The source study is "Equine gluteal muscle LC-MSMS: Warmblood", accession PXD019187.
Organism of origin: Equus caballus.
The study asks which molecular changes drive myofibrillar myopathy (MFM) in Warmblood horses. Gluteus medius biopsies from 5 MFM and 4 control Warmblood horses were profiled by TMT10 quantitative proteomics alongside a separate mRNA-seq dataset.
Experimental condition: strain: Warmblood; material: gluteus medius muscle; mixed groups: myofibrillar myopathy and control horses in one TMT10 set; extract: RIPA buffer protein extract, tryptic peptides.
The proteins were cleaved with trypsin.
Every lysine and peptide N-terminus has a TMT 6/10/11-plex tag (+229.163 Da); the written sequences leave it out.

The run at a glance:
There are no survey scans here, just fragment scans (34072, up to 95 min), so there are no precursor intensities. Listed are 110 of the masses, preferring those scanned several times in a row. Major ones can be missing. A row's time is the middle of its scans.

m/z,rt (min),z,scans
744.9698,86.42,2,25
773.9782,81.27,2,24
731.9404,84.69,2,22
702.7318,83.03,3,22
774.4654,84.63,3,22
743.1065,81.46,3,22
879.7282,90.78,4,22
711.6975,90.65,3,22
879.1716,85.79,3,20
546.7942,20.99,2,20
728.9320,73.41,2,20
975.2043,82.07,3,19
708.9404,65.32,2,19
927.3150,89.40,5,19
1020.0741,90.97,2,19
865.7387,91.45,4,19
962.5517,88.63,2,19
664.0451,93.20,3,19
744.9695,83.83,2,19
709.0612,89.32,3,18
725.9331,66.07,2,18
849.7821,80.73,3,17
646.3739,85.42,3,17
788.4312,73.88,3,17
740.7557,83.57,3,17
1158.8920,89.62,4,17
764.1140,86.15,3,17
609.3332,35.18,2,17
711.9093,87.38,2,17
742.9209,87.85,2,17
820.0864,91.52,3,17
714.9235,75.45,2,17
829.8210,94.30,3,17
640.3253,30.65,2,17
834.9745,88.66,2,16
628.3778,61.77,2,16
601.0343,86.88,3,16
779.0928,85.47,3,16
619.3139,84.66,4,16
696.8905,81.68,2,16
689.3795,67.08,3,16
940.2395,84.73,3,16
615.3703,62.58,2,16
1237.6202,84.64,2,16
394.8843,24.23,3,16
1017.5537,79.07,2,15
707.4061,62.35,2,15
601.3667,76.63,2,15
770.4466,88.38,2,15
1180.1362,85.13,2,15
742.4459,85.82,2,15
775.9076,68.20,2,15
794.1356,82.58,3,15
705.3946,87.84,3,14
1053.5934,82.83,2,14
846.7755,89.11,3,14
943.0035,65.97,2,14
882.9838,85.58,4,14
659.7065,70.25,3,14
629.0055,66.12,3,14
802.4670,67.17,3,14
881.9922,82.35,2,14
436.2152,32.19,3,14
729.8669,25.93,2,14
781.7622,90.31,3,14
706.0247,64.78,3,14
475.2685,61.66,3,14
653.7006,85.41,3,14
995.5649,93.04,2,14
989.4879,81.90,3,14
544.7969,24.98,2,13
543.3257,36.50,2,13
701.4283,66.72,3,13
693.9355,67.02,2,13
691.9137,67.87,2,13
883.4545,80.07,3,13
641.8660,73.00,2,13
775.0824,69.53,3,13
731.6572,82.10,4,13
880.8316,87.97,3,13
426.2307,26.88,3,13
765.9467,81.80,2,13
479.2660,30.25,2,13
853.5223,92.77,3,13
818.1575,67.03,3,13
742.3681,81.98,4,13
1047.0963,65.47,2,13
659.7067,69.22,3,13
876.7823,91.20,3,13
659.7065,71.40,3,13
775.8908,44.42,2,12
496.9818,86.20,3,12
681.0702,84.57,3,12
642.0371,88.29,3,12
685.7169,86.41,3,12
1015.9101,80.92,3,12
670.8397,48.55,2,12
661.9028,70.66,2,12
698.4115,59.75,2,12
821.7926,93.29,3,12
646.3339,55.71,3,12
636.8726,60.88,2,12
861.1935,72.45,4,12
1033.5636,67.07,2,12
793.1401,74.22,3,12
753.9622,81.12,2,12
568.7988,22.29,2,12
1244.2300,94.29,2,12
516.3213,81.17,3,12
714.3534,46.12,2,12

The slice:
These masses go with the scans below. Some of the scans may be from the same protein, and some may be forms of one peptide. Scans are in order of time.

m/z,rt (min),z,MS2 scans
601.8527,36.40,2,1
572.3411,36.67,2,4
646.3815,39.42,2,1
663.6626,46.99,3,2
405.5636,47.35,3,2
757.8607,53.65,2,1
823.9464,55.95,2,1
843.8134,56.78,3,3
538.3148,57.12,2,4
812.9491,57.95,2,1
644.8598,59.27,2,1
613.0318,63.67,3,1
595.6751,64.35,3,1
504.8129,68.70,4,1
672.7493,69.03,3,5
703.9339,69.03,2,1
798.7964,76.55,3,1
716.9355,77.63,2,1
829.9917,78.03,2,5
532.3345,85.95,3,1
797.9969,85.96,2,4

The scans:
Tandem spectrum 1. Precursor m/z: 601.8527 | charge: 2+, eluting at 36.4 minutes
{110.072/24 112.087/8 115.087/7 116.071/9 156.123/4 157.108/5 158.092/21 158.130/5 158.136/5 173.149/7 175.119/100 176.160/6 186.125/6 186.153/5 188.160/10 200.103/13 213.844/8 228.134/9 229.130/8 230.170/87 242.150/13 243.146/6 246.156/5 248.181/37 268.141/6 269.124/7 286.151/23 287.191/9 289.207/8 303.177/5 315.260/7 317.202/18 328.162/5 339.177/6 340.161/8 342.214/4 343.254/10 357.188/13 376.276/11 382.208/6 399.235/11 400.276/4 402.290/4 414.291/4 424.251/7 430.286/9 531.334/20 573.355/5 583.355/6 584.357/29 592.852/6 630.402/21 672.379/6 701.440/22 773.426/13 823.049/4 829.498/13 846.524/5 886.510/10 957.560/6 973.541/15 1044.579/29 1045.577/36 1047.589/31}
Hits:
1. SLTVAQQAR | 0.99
Protein: Myotubularin-related protein 9 (MTMR9, F7CCR9)
Explained peaks: 175.119 (y1); 246.156 (y2); 672.379 (y6); 773.426 (y7); 886.510 (y8); 317.202 (b1); 430.286 (b2); 531.334 (b3); 630.402 (b4); 701.440 (b5); 829.498 (b6); 957.560 (b7); 157.108 (y1-H2O); 158.092 (y1-NH3); 229.130 (y2-NH3); 357.188 (y3-NH3); 289.207 (a1); 402.290 (a2); 592.852 (precursor-H2O²⁺); 328.162 (internal-AQQ); 112.087 (imm. R-NH3); 230.170 (whole tag)

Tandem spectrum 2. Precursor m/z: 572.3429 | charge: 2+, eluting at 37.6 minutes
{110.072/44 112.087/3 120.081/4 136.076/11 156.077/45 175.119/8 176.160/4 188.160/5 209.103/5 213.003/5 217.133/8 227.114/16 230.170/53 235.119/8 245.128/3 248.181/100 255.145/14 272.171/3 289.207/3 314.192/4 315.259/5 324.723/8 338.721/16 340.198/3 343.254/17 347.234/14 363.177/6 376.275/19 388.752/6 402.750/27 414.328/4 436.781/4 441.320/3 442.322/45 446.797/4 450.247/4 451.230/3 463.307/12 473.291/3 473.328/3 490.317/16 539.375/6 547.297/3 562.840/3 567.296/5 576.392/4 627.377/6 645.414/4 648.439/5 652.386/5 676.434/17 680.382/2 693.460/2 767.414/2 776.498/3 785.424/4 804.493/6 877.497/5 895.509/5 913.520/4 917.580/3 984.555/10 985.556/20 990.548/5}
Hits:
1. LVPHQLAH | 0.99
Protein: Cytochrome c oxidase subunit 5B, mitochondrial (ANKRD23, A0A3Q2HIK9)
Explained peaks: 156.077 (y1); 227.114 (y2); 340.198 (y3); 343.254 (b1); 442.322 (b2); 539.375 (b3); 676.434 (b4); 338.721 (b4²⁺); 804.493 (b5); 402.750 (b5²⁺); 917.580 (b6); 209.103 (y2-H2O); 450.247 (y4-H2O); 451.230 (y4-NH3); 315.259 (a1); 414.328 (a2); 648.439 (a4); 776.498 (a5); 363.177 (internal-PHQ); 547.297 (internal-PHQLA); 110.072 (imm. H); 230.170 (whole tag)

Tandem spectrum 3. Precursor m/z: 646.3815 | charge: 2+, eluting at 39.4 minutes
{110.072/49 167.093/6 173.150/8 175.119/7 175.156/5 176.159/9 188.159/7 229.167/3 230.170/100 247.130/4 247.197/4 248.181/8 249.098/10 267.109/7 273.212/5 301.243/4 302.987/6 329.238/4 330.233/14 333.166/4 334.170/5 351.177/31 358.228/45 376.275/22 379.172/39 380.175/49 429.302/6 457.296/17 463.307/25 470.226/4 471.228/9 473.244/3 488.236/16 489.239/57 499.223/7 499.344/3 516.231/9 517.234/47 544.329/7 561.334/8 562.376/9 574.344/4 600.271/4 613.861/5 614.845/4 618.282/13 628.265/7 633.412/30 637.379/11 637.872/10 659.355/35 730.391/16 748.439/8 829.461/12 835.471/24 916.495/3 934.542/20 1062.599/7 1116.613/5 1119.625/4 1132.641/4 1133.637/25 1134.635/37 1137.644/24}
Hits:
1. QVSDAVSK | 0.99
Protein: Succinate-semialdehyde dehydrogenase, mitochondrial (ALDH5A1, A0A9L0SUE2)
Explained peaks: 376.275 (y1); 463.307 (y2); 562.376 (y3); 633.412 (y4); 748.439 (y5); 835.471 (y6); 934.542 (y7); 358.228 (b1); 457.296 (b2); 544.329 (b3); 659.355 (b4); 730.391 (b5); 829.461 (b6); 916.495 (b7); 330.233 (a1); 429.302 (a2); 637.379 (precursor-H2O²⁺); 637.872 (precursor-NH3²⁺); 230.170 (whole tag)

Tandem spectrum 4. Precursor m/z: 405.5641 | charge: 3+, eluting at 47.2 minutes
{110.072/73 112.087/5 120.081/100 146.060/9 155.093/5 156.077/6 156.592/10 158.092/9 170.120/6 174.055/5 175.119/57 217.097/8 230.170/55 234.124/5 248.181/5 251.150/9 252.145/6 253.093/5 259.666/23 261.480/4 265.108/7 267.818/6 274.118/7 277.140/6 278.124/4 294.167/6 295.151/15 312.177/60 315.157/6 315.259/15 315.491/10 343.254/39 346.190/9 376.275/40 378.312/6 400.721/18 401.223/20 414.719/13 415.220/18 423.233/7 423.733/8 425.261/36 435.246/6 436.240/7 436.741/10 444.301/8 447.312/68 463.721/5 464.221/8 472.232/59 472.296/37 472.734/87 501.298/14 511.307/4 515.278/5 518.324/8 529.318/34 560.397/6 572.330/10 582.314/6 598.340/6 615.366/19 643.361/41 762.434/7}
Hits:
1. LEGNFLHR | 0.99
Protein: Leucine rich repeat containing 20 (LRRC20, A0A9L0R7U6)
Explained peaks: 175.119 (y1); 312.177 (y2); 156.592 (y2²⁺); 425.261 (y3); 572.330 (y4); 343.254 (b1); 472.296 (b2); 529.318 (b3); 643.361 (b4); 158.092 (y1-NH3); 294.167 (y2-H2O); 295.151 (y2-NH3); 511.307 (b3-H2O); 315.259 (a1); 444.301 (a2); 615.366 (a4); 251.150 (internal-LH); 110.072 (imm. H); 112.087 (imm. R-NH3); 120.081 (imm. F); 230.170 (whole tag)

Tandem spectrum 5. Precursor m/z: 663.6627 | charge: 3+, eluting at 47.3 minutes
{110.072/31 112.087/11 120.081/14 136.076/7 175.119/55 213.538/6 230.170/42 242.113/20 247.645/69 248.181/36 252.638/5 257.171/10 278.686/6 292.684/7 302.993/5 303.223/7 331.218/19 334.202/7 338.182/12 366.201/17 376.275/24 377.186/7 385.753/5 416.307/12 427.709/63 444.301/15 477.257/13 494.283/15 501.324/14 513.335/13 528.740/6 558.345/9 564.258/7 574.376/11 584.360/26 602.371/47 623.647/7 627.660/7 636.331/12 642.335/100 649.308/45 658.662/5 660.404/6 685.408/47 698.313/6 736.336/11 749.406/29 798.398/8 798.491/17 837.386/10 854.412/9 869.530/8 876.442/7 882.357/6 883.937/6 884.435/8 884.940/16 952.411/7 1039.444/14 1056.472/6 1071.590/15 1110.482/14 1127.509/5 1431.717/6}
Hits:
1. TLGTM(ox)IASDTSGDYRR | 0.95
Protein: Annexin (ANXA7, A0A5F5PP70)
Explained peaks: 175.119 (y1); 494.283 (y3); 247.645 (y3²⁺); 377.186 (y6²⁺); 854.412 (y7); 427.709 (y7²⁺); 1056.472 (y9); 528.740 (y9²⁺); 1127.509 (y10); 564.258 (y10²⁺); 331.218 (b1); 444.301 (b2); 501.324 (b3); 602.371 (b4); 749.406 (b5); 477.257 (y3-NH3); 649.308 (y5-NH3); 736.336 (y6-NH3); 837.386 (y7-NH3); 952.411 (y8-NH3); 1039.444 (y9-NH3); 1110.482 (y10-NH3); 584.360 (b4-H2O); 685.408 (b5-CH4SO); 798.491 (b6-CH4SO); 869.530 (b7-CH4SO); 1071.590 (b9-CH4SO); 1431.717 (b13-CH4SO); 303.223 (a1); 416.307 (a2); 574.376 (a4); 642.335 (precursor-CH4SO³⁺); 112.087 (imm. R-NH3); 136.076 (imm. Y); 230.170 (whole tag)

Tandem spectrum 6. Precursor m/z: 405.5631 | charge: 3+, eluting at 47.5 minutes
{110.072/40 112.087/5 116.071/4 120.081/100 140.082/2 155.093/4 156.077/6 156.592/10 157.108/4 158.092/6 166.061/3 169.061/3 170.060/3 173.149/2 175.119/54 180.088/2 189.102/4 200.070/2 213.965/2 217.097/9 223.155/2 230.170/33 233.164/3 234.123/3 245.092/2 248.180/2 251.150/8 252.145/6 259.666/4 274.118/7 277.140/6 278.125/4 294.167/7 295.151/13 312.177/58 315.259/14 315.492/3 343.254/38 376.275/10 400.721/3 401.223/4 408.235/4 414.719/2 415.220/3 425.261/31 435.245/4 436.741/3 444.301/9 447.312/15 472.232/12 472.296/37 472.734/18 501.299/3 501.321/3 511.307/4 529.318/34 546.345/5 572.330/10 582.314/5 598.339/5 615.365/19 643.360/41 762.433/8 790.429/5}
Same precursor as scan 4 and at about the same time. Shared peaks include scan 4's b2, b3, b4, y1, y2, y2²⁺, y3 and y4.
Hits:
1. LEGNFLHR | 0.99
Protein: Leucine rich repeat containing 20 (LRRC20, A0A9L0R7U6)
Explained peaks: 175.119 (y1); 312.177 (y2); 156.592 (y2²⁺); 425.261 (y3); 572.330 (y4); 343.254 (b1); 472.296 (b2); 529.318 (b3); 643.360 (b4); 790.429 (b5); 157.108 (y1-H2O); 158.092 (y1-NH3); 294.167 (y2-H2O); 295.151 (y2-NH3); 408.235 (y3-NH3); 511.307 (b3-H2O); 315.259 (a1); 444.301 (a2); 501.321 (a3); 615.365 (a4); 762.433 (a5); 223.155 (internal-LH-CO); 251.150 (internal-LH); 110.072 (imm. H); 112.087 (imm. R-NH3); 120.081 (imm. F); 230.170 (whole tag)

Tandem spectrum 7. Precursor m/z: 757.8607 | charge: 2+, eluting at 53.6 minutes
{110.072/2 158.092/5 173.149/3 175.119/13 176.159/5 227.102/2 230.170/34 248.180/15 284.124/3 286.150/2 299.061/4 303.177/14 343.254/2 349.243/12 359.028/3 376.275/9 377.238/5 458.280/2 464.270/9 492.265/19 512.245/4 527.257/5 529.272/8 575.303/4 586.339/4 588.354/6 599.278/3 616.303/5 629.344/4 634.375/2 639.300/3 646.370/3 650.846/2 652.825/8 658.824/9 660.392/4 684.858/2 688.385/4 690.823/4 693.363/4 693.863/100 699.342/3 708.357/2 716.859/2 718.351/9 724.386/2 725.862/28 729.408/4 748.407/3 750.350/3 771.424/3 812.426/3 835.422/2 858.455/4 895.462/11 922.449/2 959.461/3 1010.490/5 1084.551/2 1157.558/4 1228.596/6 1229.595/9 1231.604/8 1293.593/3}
Hits:
1. FDM(ox)LM(ox)SPEGAR | 0.99
Protein: Leucine rich repeat containing 20 (LRRC20, A0A9L0R7U6)
Explained peaks: 175.119 (y1); 303.177 (y3); 529.272 (y5); 616.303 (y6); 377.238 (b1); 492.265 (b2); 639.300 (b3); 158.092 (y1-NH3); 286.150 (y3-NH3); 512.245 (y5-NH3); 599.278 (y6-NH3); 699.342 (y7-CH4SO); 812.426 (y8-CH4SO); 959.461 (y9-CH4SO); 575.303 (b3-CH4SO); 688.385 (b4-CH4SO); 835.422 (b5-CH4SO); 922.449 (b6-CH4SO); 349.243 (a1); 464.270 (a2); 725.862 (precursor-CH4SO²⁺); 284.124 (internal-PEG); 230.170 (whole tag)

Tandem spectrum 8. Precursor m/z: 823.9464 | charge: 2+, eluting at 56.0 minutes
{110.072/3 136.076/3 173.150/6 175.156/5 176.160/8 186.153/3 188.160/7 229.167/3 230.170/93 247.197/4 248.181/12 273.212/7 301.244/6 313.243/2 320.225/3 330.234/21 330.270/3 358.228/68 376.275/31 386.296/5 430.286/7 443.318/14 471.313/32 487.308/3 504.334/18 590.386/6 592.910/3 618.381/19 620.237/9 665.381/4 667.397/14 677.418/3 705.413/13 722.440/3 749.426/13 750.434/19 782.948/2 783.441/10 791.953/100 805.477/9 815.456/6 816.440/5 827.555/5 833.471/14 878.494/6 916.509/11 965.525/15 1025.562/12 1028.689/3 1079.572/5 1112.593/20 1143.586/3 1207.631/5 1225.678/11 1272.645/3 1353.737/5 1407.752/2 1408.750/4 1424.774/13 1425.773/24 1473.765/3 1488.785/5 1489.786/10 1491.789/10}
Hits:
1. QIFSQM(ox)YQK | 0.99
Protein: Annexin (ANXA7, A0A5F5PP70)
Explained peaks: 376.275 (y1); 504.334 (y2); 667.397 (y3); 358.228 (b1); 471.313 (b2); 618.381 (b3); 705.413 (b4); 833.471 (b5); 487.308 (y2-NH3); 750.434 (y4-CH4SO); 878.494 (y5-CH4SO); 965.525 (y6-CH4SO); 1112.593 (y7-CH4SO); 1225.678 (y8-CH4SO); 1272.645 (y8-NH3); 815.456 (b5-H2O); 816.440 (b5-NH3); 916.509 (b6-CH4SO); 1079.572 (b7-CH4SO); 1207.631 (b8-CH4SO); 330.234 (a1); 443.318 (a2); 590.386 (a3); 677.418 (a4); 805.477 (a5); 791.953 (precursor-CH4SO²⁺); 136.076 (imm. Y); 230.170 (whole tag)

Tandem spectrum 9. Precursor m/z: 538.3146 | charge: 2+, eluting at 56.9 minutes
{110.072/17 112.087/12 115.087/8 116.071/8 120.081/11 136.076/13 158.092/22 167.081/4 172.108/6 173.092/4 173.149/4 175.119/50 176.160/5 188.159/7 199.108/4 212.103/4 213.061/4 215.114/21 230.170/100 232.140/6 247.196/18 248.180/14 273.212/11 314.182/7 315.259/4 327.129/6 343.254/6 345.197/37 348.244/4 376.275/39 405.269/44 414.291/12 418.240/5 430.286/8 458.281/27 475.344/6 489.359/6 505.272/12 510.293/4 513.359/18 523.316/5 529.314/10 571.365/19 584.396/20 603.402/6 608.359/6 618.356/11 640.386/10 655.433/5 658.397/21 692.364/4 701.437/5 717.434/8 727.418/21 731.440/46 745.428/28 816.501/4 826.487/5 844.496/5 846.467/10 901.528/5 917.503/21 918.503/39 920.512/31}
Hits:
1. DLLSSVGR | 0.99
Protein: Annexin (ANXA7, A0A5F5PP70)
Explained peaks: 175.119 (y1); 232.140 (y2); 418.240 (y4); 505.272 (y5); 618.356 (y6); 731.440 (y7); 345.197 (b1); 458.281 (b2); 571.365 (b3); 658.397 (b4); 745.428 (b5); 844.496 (b6); 158.092 (y1-NH3); 215.114 (y2-NH3); 314.182 (y3-NH3); 640.386 (b4-H2O); 727.418 (b5-H2O); 826.487 (b6-H2O); 430.286 (a2); 717.434 (a5); 816.501 (a6); 529.314 (precursor-H2O²⁺); 112.087 (imm. R-NH3); 230.170 (whole tag)

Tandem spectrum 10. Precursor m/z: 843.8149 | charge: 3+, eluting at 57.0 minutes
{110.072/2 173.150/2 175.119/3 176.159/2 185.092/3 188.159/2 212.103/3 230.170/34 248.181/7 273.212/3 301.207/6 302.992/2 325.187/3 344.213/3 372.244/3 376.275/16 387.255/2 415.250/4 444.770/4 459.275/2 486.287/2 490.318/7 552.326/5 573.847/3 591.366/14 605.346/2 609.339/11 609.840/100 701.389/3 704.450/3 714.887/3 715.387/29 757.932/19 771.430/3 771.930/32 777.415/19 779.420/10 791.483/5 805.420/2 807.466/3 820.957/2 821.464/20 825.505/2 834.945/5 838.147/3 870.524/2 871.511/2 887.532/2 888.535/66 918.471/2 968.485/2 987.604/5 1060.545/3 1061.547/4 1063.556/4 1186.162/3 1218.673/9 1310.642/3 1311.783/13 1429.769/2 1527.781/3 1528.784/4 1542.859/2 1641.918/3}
Hits:
1. AASGTKEDPNLVPSITNK | 0.99
Protein: Cytochrome c oxidase subunit 5B, mitochondrial (ANKRD23, A0A3Q2HIK9)
Explained peaks: 376.275 (y1); 490.318 (y2); 591.366 (y3); 704.450 (y4); 791.483 (y5); 888.535 (y6); 444.770 (y6²⁺); 987.604 (y7); 1311.783 (y10); 301.207 (b1); 372.244 (b2); 459.275 (b3); 552.326 (b7²⁺); 1218.673 (b8); 609.840 (b8²⁺); 1429.769 (b10); 715.387 (b10²⁺); 1542.859 (b11); 771.930 (b11²⁺); 1641.918 (b12); 821.464 (b12²⁺); 344.213 (y4-NH3²⁺); 870.524 (y6-H2O); 871.511 (y6-NH3); 273.212 (a1); 838.147 (precursor-NH3³⁺); 185.092 (internal-PS); 212.103 (internal-PN); 325.187 (internal-PNL); 230.170 (whole tag)

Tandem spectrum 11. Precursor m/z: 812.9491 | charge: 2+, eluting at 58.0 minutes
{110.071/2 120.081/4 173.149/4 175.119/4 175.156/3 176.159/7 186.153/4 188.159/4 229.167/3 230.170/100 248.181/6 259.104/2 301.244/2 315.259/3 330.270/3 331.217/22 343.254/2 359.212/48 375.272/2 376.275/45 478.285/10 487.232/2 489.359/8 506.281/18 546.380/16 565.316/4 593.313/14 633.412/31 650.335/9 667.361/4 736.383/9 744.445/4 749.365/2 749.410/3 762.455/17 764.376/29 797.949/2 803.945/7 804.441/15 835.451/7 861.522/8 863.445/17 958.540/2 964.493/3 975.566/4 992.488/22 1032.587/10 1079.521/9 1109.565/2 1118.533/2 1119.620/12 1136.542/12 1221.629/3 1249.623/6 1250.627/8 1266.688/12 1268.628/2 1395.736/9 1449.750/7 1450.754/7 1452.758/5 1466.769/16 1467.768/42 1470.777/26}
Hits:
1. EFSGNVESGLK | 0.99
Protein: Annexin (ANXA7, A0A5F5PP70)
Explained peaks: 376.275 (y1); 489.359 (y2); 546.380 (y3); 633.412 (y4); 762.455 (y5); 861.522 (y6); 975.566 (y7); 1032.587 (y8); 1119.620 (y9); 1266.688 (y10); 359.212 (b1); 506.281 (b2); 593.313 (b3); 650.335 (b4); 764.376 (b5); 863.445 (b6); 992.488 (b7); 1079.521 (b8); 1136.542 (b9); 1249.623 (b10); 744.445 (y5-H2O); 958.540 (y7-NH3); 1118.533 (b9-H2O); 331.217 (a1); 478.285 (a2); 565.316 (a3); 736.383 (a5); 835.451 (a6); 964.493 (a7); 1221.629 (a10); 803.945 (precursor-H2O²⁺); 804.441 (precursor-NH3²⁺); 259.104 (internal-SGN); 120.081 (imm. F); 230.170 (whole tag); 1250.627 (b10 isotope)

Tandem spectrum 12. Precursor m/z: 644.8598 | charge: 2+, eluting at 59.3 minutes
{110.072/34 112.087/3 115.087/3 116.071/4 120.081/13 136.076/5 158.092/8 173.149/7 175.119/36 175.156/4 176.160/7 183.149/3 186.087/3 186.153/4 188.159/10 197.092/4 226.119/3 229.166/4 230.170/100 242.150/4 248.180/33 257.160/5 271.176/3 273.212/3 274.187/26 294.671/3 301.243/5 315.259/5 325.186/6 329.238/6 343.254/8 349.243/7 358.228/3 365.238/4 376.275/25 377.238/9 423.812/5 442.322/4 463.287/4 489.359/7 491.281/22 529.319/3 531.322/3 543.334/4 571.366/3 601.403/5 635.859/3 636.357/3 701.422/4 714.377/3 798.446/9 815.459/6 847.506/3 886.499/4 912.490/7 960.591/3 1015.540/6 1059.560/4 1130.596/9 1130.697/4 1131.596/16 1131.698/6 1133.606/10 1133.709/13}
Hits:
1. FNPLNAEVR | 0.99
Protein: Leucine rich repeat containing 20 (LRRC20, A0A9L0R7U6)
Explained peaks: 175.119 (y1); 274.187 (y2); 798.446 (y7); 912.490 (y8); 377.238 (b1); 491.281 (b2); 701.422 (b4); 815.459 (b5); 886.499 (b6); 1015.540 (b7); 158.092 (y1-NH3); 257.160 (y2-NH3); 349.243 (a1); 463.287 (a2); 635.859 (precursor-H2O²⁺); 636.357 (precursor-NH3²⁺); 325.186 (internal-NPL); 112.087 (imm. R-NH3); 120.081 (imm. F); 230.170 (whole tag)

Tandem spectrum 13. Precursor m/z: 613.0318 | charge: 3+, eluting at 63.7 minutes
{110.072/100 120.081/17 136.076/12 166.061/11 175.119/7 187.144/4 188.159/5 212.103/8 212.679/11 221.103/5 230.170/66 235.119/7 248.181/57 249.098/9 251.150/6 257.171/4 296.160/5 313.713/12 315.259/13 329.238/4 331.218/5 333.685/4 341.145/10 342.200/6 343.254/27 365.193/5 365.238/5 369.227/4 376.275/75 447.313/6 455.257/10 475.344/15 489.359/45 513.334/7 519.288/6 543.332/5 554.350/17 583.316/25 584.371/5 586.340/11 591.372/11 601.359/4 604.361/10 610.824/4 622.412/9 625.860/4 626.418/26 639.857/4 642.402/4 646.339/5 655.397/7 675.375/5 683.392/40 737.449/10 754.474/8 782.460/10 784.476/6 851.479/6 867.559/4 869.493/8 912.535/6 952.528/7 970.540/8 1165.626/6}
Hits:
1. LPNEVSTLQHLK | 0.99
Protein: Leucine rich repeat containing 20 (LRRC20, A0A9L0R7U6)
Explained peaks: 376.275 (y1); 489.359 (y2); 626.418 (y3); 313.713 (y3²⁺); 754.474 (y4); 867.559 (y5); 343.254 (b1); 554.350 (b3); 683.392 (b4); 782.460 (b5); 869.493 (b6); 970.540 (b7); 737.449 (y4-NH3); 369.227 (y4-NH3²⁺); 851.479 (b6-H2O); 952.528 (b7-H2O); 315.259 (a1); 655.397 (a4); 212.103 (internal-PN); 251.150 (internal-HL); 341.145 (internal-PNE); 110.072 (imm. H); 230.170 (whole tag)

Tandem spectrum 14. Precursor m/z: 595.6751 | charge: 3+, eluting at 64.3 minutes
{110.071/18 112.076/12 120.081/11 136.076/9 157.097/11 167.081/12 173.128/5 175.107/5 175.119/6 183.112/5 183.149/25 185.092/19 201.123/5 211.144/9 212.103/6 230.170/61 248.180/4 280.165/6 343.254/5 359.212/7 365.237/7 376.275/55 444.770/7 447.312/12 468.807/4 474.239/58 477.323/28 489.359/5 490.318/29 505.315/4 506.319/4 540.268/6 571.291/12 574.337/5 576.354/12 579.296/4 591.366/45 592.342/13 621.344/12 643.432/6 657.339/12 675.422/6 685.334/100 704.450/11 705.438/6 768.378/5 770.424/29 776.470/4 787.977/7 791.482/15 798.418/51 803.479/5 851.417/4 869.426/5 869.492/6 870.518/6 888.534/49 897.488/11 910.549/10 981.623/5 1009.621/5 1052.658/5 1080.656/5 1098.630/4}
Against scan 10, this peptide measures about 744.42 Da lighter. Shared peaks include scan 10's y1, y2, y3, y4, y5, y6 and y6²⁺. Moved by the same mass: scan 10's b10 to 685.334 (b4 here), b12 to 897.488 (b6 here).
Hits:
1. EDPNLVPSITNK | 0.99
Protein: Cytochrome c oxidase subunit 5B, mitochondrial (ANKRD23, A0A3Q2HIK9)
Explained peaks: 376.275 (y1); 490.318 (y2); 591.366 (y3); 704.450 (y4); 791.482 (y5); 888.534 (y6); 444.770 (y6²⁺); 359.212 (b1); 474.239 (b2); 571.291 (b3); 685.334 (b4); 798.418 (b5); 897.488 (b6); 574.337 (y3-NH3); 870.518 (y6-H2O); 657.339 (a4); 770.424 (a5); 869.492 (a6); 157.097 (internal-PS-CO); 167.081 (internal-PS-H2O); 173.128 (internal-SI-CO); 183.112 (internal-SI-H2O); 185.092 (internal-PS); 201.123 (internal-SI); 212.103 (internal-PN); 230.170 (whole tag)

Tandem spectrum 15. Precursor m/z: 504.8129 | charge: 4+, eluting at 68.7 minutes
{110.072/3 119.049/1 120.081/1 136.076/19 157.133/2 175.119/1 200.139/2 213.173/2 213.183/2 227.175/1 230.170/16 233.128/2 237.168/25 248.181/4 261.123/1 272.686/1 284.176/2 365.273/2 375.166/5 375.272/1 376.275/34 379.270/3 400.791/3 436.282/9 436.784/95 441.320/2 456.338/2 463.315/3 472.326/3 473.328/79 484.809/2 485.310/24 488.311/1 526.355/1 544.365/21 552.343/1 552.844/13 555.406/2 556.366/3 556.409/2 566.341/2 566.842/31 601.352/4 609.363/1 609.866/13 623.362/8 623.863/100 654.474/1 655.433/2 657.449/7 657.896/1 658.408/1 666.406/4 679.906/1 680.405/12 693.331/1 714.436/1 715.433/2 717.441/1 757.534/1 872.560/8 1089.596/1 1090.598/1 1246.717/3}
Hits:
1. KGLDPYNILAPK | 0.99
Protein: Cytochrome c oxidase subunit 5B, mitochondrial (ANKRD23, A0A3Q2HIK9)
Explained peaks: 376.275 (y1); 473.328 (y2); 237.168 (y2²⁺); 544.365 (y3); 272.686 (y3²⁺); 657.449 (y4); 757.534 (b3); 379.270 (b3²⁺); 872.560 (b4); 436.784 (b4²⁺); 485.310 (b5²⁺); 566.842 (b6²⁺); 1246.717 (b7); 623.863 (b7²⁺); 680.405 (b8²⁺); 526.355 (y3-H2O); 227.175 (internal-IL); 233.128 (internal-PY-CO); 261.123 (internal-PY); 375.166 (internal-PYN); 136.076 (imm. Y); 230.170 (whole tag)

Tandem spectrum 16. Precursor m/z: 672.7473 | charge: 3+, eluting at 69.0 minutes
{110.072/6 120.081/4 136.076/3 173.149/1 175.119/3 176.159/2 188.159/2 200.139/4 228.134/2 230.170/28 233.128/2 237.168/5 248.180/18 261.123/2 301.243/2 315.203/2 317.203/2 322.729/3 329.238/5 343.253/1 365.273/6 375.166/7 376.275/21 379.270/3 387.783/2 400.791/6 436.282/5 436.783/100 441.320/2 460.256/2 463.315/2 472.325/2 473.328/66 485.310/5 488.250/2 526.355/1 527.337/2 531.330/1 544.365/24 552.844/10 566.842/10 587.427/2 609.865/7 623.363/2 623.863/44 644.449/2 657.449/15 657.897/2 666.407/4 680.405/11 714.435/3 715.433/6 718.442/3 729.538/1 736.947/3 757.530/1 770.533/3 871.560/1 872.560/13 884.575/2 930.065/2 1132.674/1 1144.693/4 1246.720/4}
The same neutral mass as scan 15, at another charge and at about the same time. Recurring here: scan 15's b7, b7²⁺, b8²⁺, y1, y2, y2²⁺, y3 and y4.
Hits:
1. KGLDPYNILAPK | 0.99
Protein: Cytochrome c oxidase subunit 5B, mitochondrial (ANKRD23, A0A3Q2HIK9)
Explained peaks: 376.275 (y1); 473.328 (y2); 237.168 (y2²⁺); 544.365 (y3); 657.449 (y4); 770.533 (y5); 884.575 (y6); 1144.693 (y8); 587.427 (b1); 644.449 (b2); 322.729 (b2²⁺); 757.530 (b3); 379.270 (b3²⁺); 872.560 (b4); 436.783 (b4²⁺); 485.310 (b5²⁺); 1132.674 (b6); 566.842 (b6²⁺); 1246.720 (b7); 623.863 (b7²⁺); 680.405 (b8²⁺); 736.947 (b9²⁺); 526.355 (y3-H2O); 527.337 (y3-NH3); 729.538 (a3); 200.139 (internal-NI-CO); 228.134 (internal-NI); 233.128 (internal-PY-CO); 261.123 (internal-PY); 375.166 (internal-PYN); 488.250 (internal-PYNI); 136.076 (imm. Y); 230.170 (whole tag)

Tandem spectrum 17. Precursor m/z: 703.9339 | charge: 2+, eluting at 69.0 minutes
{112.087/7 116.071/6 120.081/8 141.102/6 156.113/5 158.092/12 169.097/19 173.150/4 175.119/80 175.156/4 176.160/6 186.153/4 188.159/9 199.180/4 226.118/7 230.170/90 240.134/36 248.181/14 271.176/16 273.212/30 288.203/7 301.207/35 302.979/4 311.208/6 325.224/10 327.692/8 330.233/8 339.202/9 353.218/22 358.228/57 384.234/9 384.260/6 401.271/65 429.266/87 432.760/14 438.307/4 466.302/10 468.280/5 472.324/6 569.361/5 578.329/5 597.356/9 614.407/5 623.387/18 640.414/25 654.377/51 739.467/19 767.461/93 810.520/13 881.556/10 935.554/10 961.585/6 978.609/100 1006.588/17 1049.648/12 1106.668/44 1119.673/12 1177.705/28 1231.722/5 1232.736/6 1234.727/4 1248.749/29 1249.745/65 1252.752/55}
Hits:
1. AGAPAGLPAALLR | 0.99
Protein: Succinate-semialdehyde dehydrogenase, mitochondrial (ALDH5A1, A0A9L0SUE2)
Explained peaks: 175.119 (y1); 288.203 (y2); 472.324 (y4); 640.414 (y6); 810.520 (y8); 881.556 (y9); 978.609 (y10); 1049.648 (y11); 1106.668 (y12); 301.207 (b1); 358.228 (b2); 429.266 (b3); 597.356 (b5); 654.377 (b6); 767.461 (b7); 935.554 (b9); 1006.588 (b10); 1119.673 (b11); 158.092 (y1-NH3); 271.176 (y2-NH3); 384.260 (y3-NH3); 623.387 (y6-NH3); 961.585 (y10-NH3); 273.212 (a1); 330.233 (a2); 401.271 (a3); 569.361 (a5); 739.467 (a7); 141.102 (internal-AP-CO); 169.097 (internal-AP); 226.118 (internal-GAP); 240.134 (internal-APA); 339.202 (internal-PAGL); 353.218 (internal-LPAA); 466.302 (internal-PAALL); 112.087 (imm. R-NH3); 230.170 (whole tag)

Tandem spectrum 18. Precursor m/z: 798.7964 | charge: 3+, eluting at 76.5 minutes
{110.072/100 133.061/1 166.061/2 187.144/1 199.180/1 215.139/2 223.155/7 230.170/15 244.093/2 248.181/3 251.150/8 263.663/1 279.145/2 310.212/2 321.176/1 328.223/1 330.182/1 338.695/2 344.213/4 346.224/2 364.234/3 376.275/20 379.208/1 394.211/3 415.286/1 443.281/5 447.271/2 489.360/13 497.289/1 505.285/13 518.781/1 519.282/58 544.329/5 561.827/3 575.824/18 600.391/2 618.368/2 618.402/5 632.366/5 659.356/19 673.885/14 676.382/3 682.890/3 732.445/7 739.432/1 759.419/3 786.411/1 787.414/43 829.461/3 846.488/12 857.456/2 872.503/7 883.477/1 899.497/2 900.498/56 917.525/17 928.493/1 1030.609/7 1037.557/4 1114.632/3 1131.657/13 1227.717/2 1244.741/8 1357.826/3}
Hits:
1. NVTDQIHLITLANNELK | 0.99
Protein: Leucine rich repeat containing 20 (LRRC20, A0A9L0R7U6)
Explained peaks: 376.275 (y1); 489.360 (y2); 618.402 (y3); 732.445 (y4); 846.488 (y5); 917.525 (y6); 1030.609 (y7); 1131.657 (y8); 1244.741 (y9); 1357.826 (y10); 344.213 (b1); 443.281 (b2); 544.329 (b3); 659.356 (b4); 787.414 (b5); 900.498 (b6); 1037.557 (b7); 519.282 (b7²⁺); 575.824 (b8²⁺); 632.366 (b9²⁺); 682.890 (b10²⁺); 739.432 (b11²⁺); 600.391 (y3-H2O); 829.461 (y5-NH3); 1114.632 (y8-NH3); 1227.717 (y9-NH3); 883.477 (b6-NH3); 673.885 (b10-H2O²⁺); 415.286 (a2); 759.419 (a5); 872.503 (a6); 187.144 (internal-IT-CO); 215.139 (internal-IT); 223.155 (internal-IH-CO); 244.093 (internal-DQ); 251.150 (internal-IH); 310.212 (internal-LIT-H2O); 328.223 (internal-LIT); 364.234 (internal-IHL); 379.208 (internal-QIH); 110.072 (imm. H); 230.170 (whole tag)

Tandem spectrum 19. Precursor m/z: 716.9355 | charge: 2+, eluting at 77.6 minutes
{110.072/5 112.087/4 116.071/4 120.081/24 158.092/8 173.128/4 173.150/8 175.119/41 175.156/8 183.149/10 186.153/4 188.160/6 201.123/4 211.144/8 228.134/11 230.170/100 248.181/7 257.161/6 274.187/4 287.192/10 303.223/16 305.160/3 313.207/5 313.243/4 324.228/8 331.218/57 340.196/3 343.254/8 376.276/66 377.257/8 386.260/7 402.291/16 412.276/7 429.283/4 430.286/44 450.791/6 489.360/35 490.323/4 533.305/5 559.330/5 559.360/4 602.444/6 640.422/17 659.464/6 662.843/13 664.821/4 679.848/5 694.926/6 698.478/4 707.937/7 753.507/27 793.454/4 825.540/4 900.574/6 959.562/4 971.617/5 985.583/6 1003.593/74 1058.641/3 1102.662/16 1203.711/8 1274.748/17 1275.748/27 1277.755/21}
Hits:
1. TVPLLFASTVR | 0.99
Protein: Arachidonate--CoA ligase (SLC27A4, A0A9L0RBB4)
Explained peaks: 175.119 (y1); 274.187 (y2); 533.305 (y5); 793.454 (y7); 1003.593 (y9); 1102.662 (y10); 331.218 (b1); 430.286 (b2); 640.422 (b4); 753.507 (b5); 900.574 (b6); 971.617 (b7); 1058.641 (b8); 158.092 (y1-NH3); 257.161 (y2-NH3); 985.583 (y9-H2O); 412.276 (b2-H2O); 303.223 (a1); 402.291 (a2); 707.937 (precursor-H2O²⁺); 173.128 (internal-TV-CO); 183.149 (internal-PL-CO); 201.123 (internal-TV); 211.144 (internal-PL); 324.228 (internal-PLL); 112.087 (imm. R-NH3); 120.081 (imm. F); 230.170 (whole tag)

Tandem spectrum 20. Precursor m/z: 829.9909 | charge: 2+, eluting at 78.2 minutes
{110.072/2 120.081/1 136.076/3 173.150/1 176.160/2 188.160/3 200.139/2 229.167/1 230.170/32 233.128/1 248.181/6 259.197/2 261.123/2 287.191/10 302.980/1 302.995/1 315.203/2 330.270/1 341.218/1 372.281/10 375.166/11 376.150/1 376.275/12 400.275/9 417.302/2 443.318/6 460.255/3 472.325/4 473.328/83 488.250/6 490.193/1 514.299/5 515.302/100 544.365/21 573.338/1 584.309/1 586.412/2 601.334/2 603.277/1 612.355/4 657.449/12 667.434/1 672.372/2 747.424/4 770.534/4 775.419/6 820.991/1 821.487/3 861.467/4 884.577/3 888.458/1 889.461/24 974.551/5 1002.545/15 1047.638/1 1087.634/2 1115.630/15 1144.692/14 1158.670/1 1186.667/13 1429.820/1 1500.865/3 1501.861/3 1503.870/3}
Relative to scan 16, the neutral mass is about 357.25 Da lighter. Shared peaks include scan 16's y1, y2, y3, y4, y5, y6 and y8. Shifted by that mass: scan 16's b2 to 287.191 (b1 here), b3 to 400.275 (b2 here), b4 to 515.302 (b3 here), b6 to 775.419 (b5 here), b7 to 889.461 (b6 here).
Hits:
1. GLDPYNILAPK | 0.99
Protein: Cytochrome c oxidase subunit 5B, mitochondrial (ANKRD23, A0A3Q2HIK9)
Explained peaks: 376.275 (y1); 473.328 (y2); 544.365 (y3); 657.449 (y4); 770.534 (y5); 884.577 (y6); 1047.638 (y7); 1144.692 (y8); 287.191 (b1); 400.275 (b2); 515.302 (b3); 612.355 (b4); 775.419 (b5); 889.461 (b6); 1002.545 (b7); 1115.630 (b8); 1186.667 (b9); 259.197 (a1); 372.281 (a2); 747.424 (a5); 861.467 (a6); 974.551 (a7); 1087.634 (a8); 1158.670 (a9); 820.991 (precursor-H2O²⁺); 821.487 (precursor-NH3²⁺); 233.128 (internal-PY-CO); 261.123 (internal-PY); 341.218 (internal-NIL); 375.166 (internal-PYN); 376.150 (internal-DPY); 488.250 (internal-PYNI); 490.193 (internal-DPYN); 601.334 (internal-PYNIL); 672.372 (internal-PYNILA); 136.076 (imm. Y); 230.170 (whole tag)

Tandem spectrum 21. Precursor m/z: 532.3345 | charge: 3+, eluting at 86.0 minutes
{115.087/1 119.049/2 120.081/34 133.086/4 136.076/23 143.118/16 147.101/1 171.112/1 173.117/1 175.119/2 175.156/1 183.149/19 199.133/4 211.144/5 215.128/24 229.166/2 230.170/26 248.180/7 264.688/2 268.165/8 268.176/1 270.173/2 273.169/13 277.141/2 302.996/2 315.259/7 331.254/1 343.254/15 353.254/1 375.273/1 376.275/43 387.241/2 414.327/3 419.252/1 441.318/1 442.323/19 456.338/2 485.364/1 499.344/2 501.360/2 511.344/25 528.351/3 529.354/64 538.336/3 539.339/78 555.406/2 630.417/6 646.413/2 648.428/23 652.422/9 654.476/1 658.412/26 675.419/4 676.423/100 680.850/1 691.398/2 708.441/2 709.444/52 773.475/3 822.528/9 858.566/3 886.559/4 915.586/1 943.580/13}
Hits:
1. LVSFPIGIYK | 0.99
Protein: Leucine rich repeat containing 20 (LRRC20, A0A9L0R7U6)
Explained peaks: 376.275 (y1); 539.339 (y2); 270.173 (y2²⁺); 652.422 (y3); 709.444 (y4); 822.528 (y5); 343.254 (b1); 442.323 (b2); 529.354 (b3); 676.423 (b4); 773.475 (b5); 886.559 (b6); 943.580 (b7); 511.344 (b3-H2O); 658.412 (b4-H2O); 315.259 (a1); 414.327 (a2); 501.360 (a3); 648.428 (a4); 858.566 (a6); 915.586 (a7); 143.118 (internal-IG-CO); 171.112 (internal-IG); 183.149 (internal-PI-CO); 211.144 (internal-PI); 268.165 (internal-PIG); 120.081 (imm. F); 136.076 (imm. Y); 230.170 (whole tag)

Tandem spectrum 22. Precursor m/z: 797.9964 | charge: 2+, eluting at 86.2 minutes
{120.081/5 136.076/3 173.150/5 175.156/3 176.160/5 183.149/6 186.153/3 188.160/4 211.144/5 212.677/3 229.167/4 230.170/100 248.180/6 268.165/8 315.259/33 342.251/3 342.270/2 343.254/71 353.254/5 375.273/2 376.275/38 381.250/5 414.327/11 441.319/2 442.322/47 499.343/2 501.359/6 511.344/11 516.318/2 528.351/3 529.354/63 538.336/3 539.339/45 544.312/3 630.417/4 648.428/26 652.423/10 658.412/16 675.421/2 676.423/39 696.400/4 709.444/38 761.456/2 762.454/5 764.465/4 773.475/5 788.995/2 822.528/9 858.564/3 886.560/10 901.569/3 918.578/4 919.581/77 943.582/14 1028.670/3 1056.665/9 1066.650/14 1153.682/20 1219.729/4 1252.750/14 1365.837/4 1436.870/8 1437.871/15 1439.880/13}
The same neutral mass as scan 21, at another charge and at about the same time. Shared peaks include that scan's b5, b6, b7, y1, y2, y3, y4 and y5.
Hits:
1. LVSFPIGIYK | 0.99
Protein: Leucine rich repeat containing 20 (LRRC20, A0A9L0R7U6)
Explained peaks: 376.275 (y1); 539.339 (y2); 652.423 (y3); 709.444 (y4); 822.528 (y5); 919.581 (y6); 1066.650 (y7); 1153.682 (y8); 1252.750 (y9); 343.254 (b1); 442.322 (b2); 529.354 (b3); 676.423 (b4); 773.475 (b5); 886.560 (b6); 943.582 (b7); 1056.665 (b8); 1219.729 (b9); 511.344 (b3-H2O); 658.412 (b4-H2O); 315.259 (a1); 414.327 (a2); 501.359 (a3); 648.428 (a4); 858.564 (a6); 1028.670 (a8); 788.995 (precursor-H2O²⁺); 183.149 (internal-PI-CO); 211.144 (internal-PI); 268.165 (internal-PIG); 381.250 (internal-PIGI); 544.312 (internal-PIGIY); 120.081 (imm. F); 136.076 (imm. Y); 230.170 (whole tag)

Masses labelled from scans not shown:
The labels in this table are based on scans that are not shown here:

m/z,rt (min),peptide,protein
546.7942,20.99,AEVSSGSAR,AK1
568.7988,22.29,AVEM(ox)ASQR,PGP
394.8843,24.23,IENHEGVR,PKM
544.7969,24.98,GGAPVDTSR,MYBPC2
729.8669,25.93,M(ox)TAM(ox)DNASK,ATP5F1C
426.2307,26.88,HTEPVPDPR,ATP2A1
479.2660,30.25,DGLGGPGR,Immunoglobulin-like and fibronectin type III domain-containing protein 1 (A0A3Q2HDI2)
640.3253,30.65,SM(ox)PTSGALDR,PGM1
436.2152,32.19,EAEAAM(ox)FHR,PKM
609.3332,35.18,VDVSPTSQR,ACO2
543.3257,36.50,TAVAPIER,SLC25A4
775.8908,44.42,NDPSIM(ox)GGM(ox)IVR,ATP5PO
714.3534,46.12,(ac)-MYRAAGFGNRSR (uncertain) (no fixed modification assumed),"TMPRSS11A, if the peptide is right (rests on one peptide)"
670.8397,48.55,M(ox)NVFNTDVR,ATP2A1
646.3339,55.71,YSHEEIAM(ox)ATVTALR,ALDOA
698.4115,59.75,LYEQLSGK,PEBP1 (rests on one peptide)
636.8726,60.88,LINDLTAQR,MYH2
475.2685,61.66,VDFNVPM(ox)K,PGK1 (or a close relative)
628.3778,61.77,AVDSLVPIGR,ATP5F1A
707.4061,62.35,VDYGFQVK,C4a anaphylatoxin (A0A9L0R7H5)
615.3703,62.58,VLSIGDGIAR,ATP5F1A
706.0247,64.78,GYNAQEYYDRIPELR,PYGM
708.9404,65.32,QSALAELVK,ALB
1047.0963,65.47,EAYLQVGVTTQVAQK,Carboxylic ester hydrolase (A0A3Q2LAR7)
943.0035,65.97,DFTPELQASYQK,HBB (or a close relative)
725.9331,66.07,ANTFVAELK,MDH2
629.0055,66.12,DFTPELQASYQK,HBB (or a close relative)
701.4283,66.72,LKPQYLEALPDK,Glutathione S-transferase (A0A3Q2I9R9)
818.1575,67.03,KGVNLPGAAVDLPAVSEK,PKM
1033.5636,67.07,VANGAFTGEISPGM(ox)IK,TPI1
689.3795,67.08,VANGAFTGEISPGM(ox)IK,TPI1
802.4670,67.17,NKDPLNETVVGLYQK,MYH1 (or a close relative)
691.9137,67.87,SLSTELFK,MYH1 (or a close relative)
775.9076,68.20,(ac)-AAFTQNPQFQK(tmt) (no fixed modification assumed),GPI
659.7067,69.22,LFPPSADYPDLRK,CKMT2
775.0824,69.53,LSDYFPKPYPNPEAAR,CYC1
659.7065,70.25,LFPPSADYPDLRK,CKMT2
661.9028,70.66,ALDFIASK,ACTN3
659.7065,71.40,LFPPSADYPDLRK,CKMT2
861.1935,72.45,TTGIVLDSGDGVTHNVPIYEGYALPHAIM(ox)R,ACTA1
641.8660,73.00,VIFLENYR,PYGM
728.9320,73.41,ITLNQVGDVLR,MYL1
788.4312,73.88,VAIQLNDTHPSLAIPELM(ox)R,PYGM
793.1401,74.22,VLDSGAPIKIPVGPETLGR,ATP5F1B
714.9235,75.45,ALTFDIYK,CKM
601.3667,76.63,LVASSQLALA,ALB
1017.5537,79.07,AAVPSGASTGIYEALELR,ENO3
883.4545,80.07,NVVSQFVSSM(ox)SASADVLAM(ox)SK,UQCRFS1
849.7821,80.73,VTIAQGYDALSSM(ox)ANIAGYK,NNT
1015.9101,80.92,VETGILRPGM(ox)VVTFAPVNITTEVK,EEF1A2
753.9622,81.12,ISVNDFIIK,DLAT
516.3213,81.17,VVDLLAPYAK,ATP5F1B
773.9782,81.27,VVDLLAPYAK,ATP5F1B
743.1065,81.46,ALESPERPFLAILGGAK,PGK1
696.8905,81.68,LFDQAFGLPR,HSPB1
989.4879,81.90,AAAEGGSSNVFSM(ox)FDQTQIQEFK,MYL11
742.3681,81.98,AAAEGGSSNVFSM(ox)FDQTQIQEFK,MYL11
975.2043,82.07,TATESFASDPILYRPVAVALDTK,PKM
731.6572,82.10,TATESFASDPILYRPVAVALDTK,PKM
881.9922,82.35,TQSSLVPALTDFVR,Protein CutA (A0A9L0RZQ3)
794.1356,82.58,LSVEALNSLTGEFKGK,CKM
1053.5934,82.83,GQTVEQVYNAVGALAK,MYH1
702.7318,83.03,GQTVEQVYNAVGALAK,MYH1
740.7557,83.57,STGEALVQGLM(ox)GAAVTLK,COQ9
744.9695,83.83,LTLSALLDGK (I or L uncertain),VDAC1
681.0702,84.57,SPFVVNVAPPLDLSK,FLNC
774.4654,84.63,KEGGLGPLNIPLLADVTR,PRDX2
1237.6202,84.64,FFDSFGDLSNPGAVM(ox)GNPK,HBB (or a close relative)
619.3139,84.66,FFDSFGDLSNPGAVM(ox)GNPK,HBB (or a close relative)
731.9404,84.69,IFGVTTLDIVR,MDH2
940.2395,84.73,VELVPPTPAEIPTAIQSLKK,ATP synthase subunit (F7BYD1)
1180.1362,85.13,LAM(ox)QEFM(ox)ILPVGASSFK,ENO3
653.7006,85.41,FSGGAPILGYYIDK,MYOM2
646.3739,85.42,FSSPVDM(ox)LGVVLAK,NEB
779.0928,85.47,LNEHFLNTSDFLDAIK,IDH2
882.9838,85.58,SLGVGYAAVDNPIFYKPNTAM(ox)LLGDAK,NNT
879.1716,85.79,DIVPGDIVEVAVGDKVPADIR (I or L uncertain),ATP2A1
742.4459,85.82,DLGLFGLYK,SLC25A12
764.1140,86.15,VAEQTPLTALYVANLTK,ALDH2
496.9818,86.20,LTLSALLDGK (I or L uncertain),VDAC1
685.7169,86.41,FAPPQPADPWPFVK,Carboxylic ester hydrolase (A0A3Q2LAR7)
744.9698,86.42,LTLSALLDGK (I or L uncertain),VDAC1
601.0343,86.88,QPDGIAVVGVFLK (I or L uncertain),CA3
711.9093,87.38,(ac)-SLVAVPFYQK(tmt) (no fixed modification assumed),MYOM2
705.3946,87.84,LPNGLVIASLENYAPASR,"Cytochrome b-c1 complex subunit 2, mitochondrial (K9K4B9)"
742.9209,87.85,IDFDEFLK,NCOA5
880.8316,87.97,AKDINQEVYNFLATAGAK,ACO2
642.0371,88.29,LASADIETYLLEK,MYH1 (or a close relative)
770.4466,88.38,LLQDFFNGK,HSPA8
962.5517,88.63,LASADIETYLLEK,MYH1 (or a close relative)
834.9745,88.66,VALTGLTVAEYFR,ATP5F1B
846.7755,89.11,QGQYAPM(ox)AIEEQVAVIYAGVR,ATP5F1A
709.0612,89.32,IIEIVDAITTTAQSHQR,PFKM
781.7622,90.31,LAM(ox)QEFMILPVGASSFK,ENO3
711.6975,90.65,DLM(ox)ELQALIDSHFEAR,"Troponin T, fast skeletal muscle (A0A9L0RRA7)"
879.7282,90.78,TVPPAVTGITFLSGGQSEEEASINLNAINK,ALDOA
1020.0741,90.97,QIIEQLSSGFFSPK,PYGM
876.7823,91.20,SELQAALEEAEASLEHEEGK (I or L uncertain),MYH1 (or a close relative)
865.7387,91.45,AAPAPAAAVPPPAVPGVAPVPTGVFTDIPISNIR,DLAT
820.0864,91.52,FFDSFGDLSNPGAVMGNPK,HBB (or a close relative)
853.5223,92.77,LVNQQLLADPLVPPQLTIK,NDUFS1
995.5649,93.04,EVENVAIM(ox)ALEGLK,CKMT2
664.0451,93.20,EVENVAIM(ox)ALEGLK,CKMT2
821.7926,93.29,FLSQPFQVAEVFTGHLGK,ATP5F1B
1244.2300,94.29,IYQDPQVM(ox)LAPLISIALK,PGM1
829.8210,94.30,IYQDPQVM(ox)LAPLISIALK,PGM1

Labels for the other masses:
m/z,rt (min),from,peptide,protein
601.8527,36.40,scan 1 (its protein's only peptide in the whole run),SLTVAQQAR,MTMR9 (rests on one peptide)
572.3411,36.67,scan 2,LVPHQLAH,ANKRD23
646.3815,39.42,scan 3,QVSDAVSK,ALDH5A1
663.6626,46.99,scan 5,TLGTM(ox)IASDTSGDYRR,ANXA7
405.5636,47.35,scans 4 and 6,LEGNFLHR,LRRC20
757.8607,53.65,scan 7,FDM(ox)LM(ox)SPEGAR,LRRC20
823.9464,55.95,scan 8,QIFSQM(ox)YQK,ANXA7
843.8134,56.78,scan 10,AASGTKEDPNLVPSITNK,ANKRD23
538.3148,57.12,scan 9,DLLSSVGR,ANXA7
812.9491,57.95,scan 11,EFSGNVESGLK,ANXA7
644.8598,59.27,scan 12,FNPLNAEVR,LRRC20
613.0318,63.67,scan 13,LPNEVSTLQHLK,LRRC20
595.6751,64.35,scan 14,EDPNLVPSITNK,ANKRD23
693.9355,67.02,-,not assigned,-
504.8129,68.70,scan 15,KGLDPYNILAPK,ANKRD23
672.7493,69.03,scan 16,KGLDPYNILAPK,ANKRD23
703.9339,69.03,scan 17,AGAPAGLPAALLR,ALDH5A1
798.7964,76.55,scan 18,NVTDQIHLITLANNELK,LRRC20
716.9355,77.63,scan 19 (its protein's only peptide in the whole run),TVPLLFASTVR,SLC27A4 (rests on one peptide)
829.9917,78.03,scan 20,GLDPYNILAPK,ANKRD23
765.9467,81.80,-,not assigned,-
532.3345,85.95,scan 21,LVSFPIGIYK,LRRC20
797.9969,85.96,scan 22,LVSFPIGIYK,LRRC20
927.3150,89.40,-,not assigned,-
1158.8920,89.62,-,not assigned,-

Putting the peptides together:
- Scans 2, 10, 14, 15, 16 and 20: 5 peptides of Cytochrome c oxidase subunit 5B, mitochondrial (ANKRD23, A0A3Q2HIK9). These scans cover residues 54-83 and 119-126 of its 126 residues.
- Scans 3 and 17: 2 peptides of Succinate-semialdehyde dehydrogenase, mitochondrial (ALDH5A1, A0A9L0SUE2). These scans cover residues 136-148 and 483-490 of its 623 residues.
- Scans 4, 6, 7, 12, 13, 18, 21 and 22: 6 peptides of Leucine rich repeat containing 20 (LRRC20, A0A9L0R7U6). These scans cover residues 77-86, 90-106, 124-143, 196-204 and 213-223 of its 227 residues.
- Scans 5, 8, 9 and 11: 4 peptides of Annexin (ANXA7, A0A5F5PP70). These scans cover residues 390-408 and 456-480 of its 488 residues.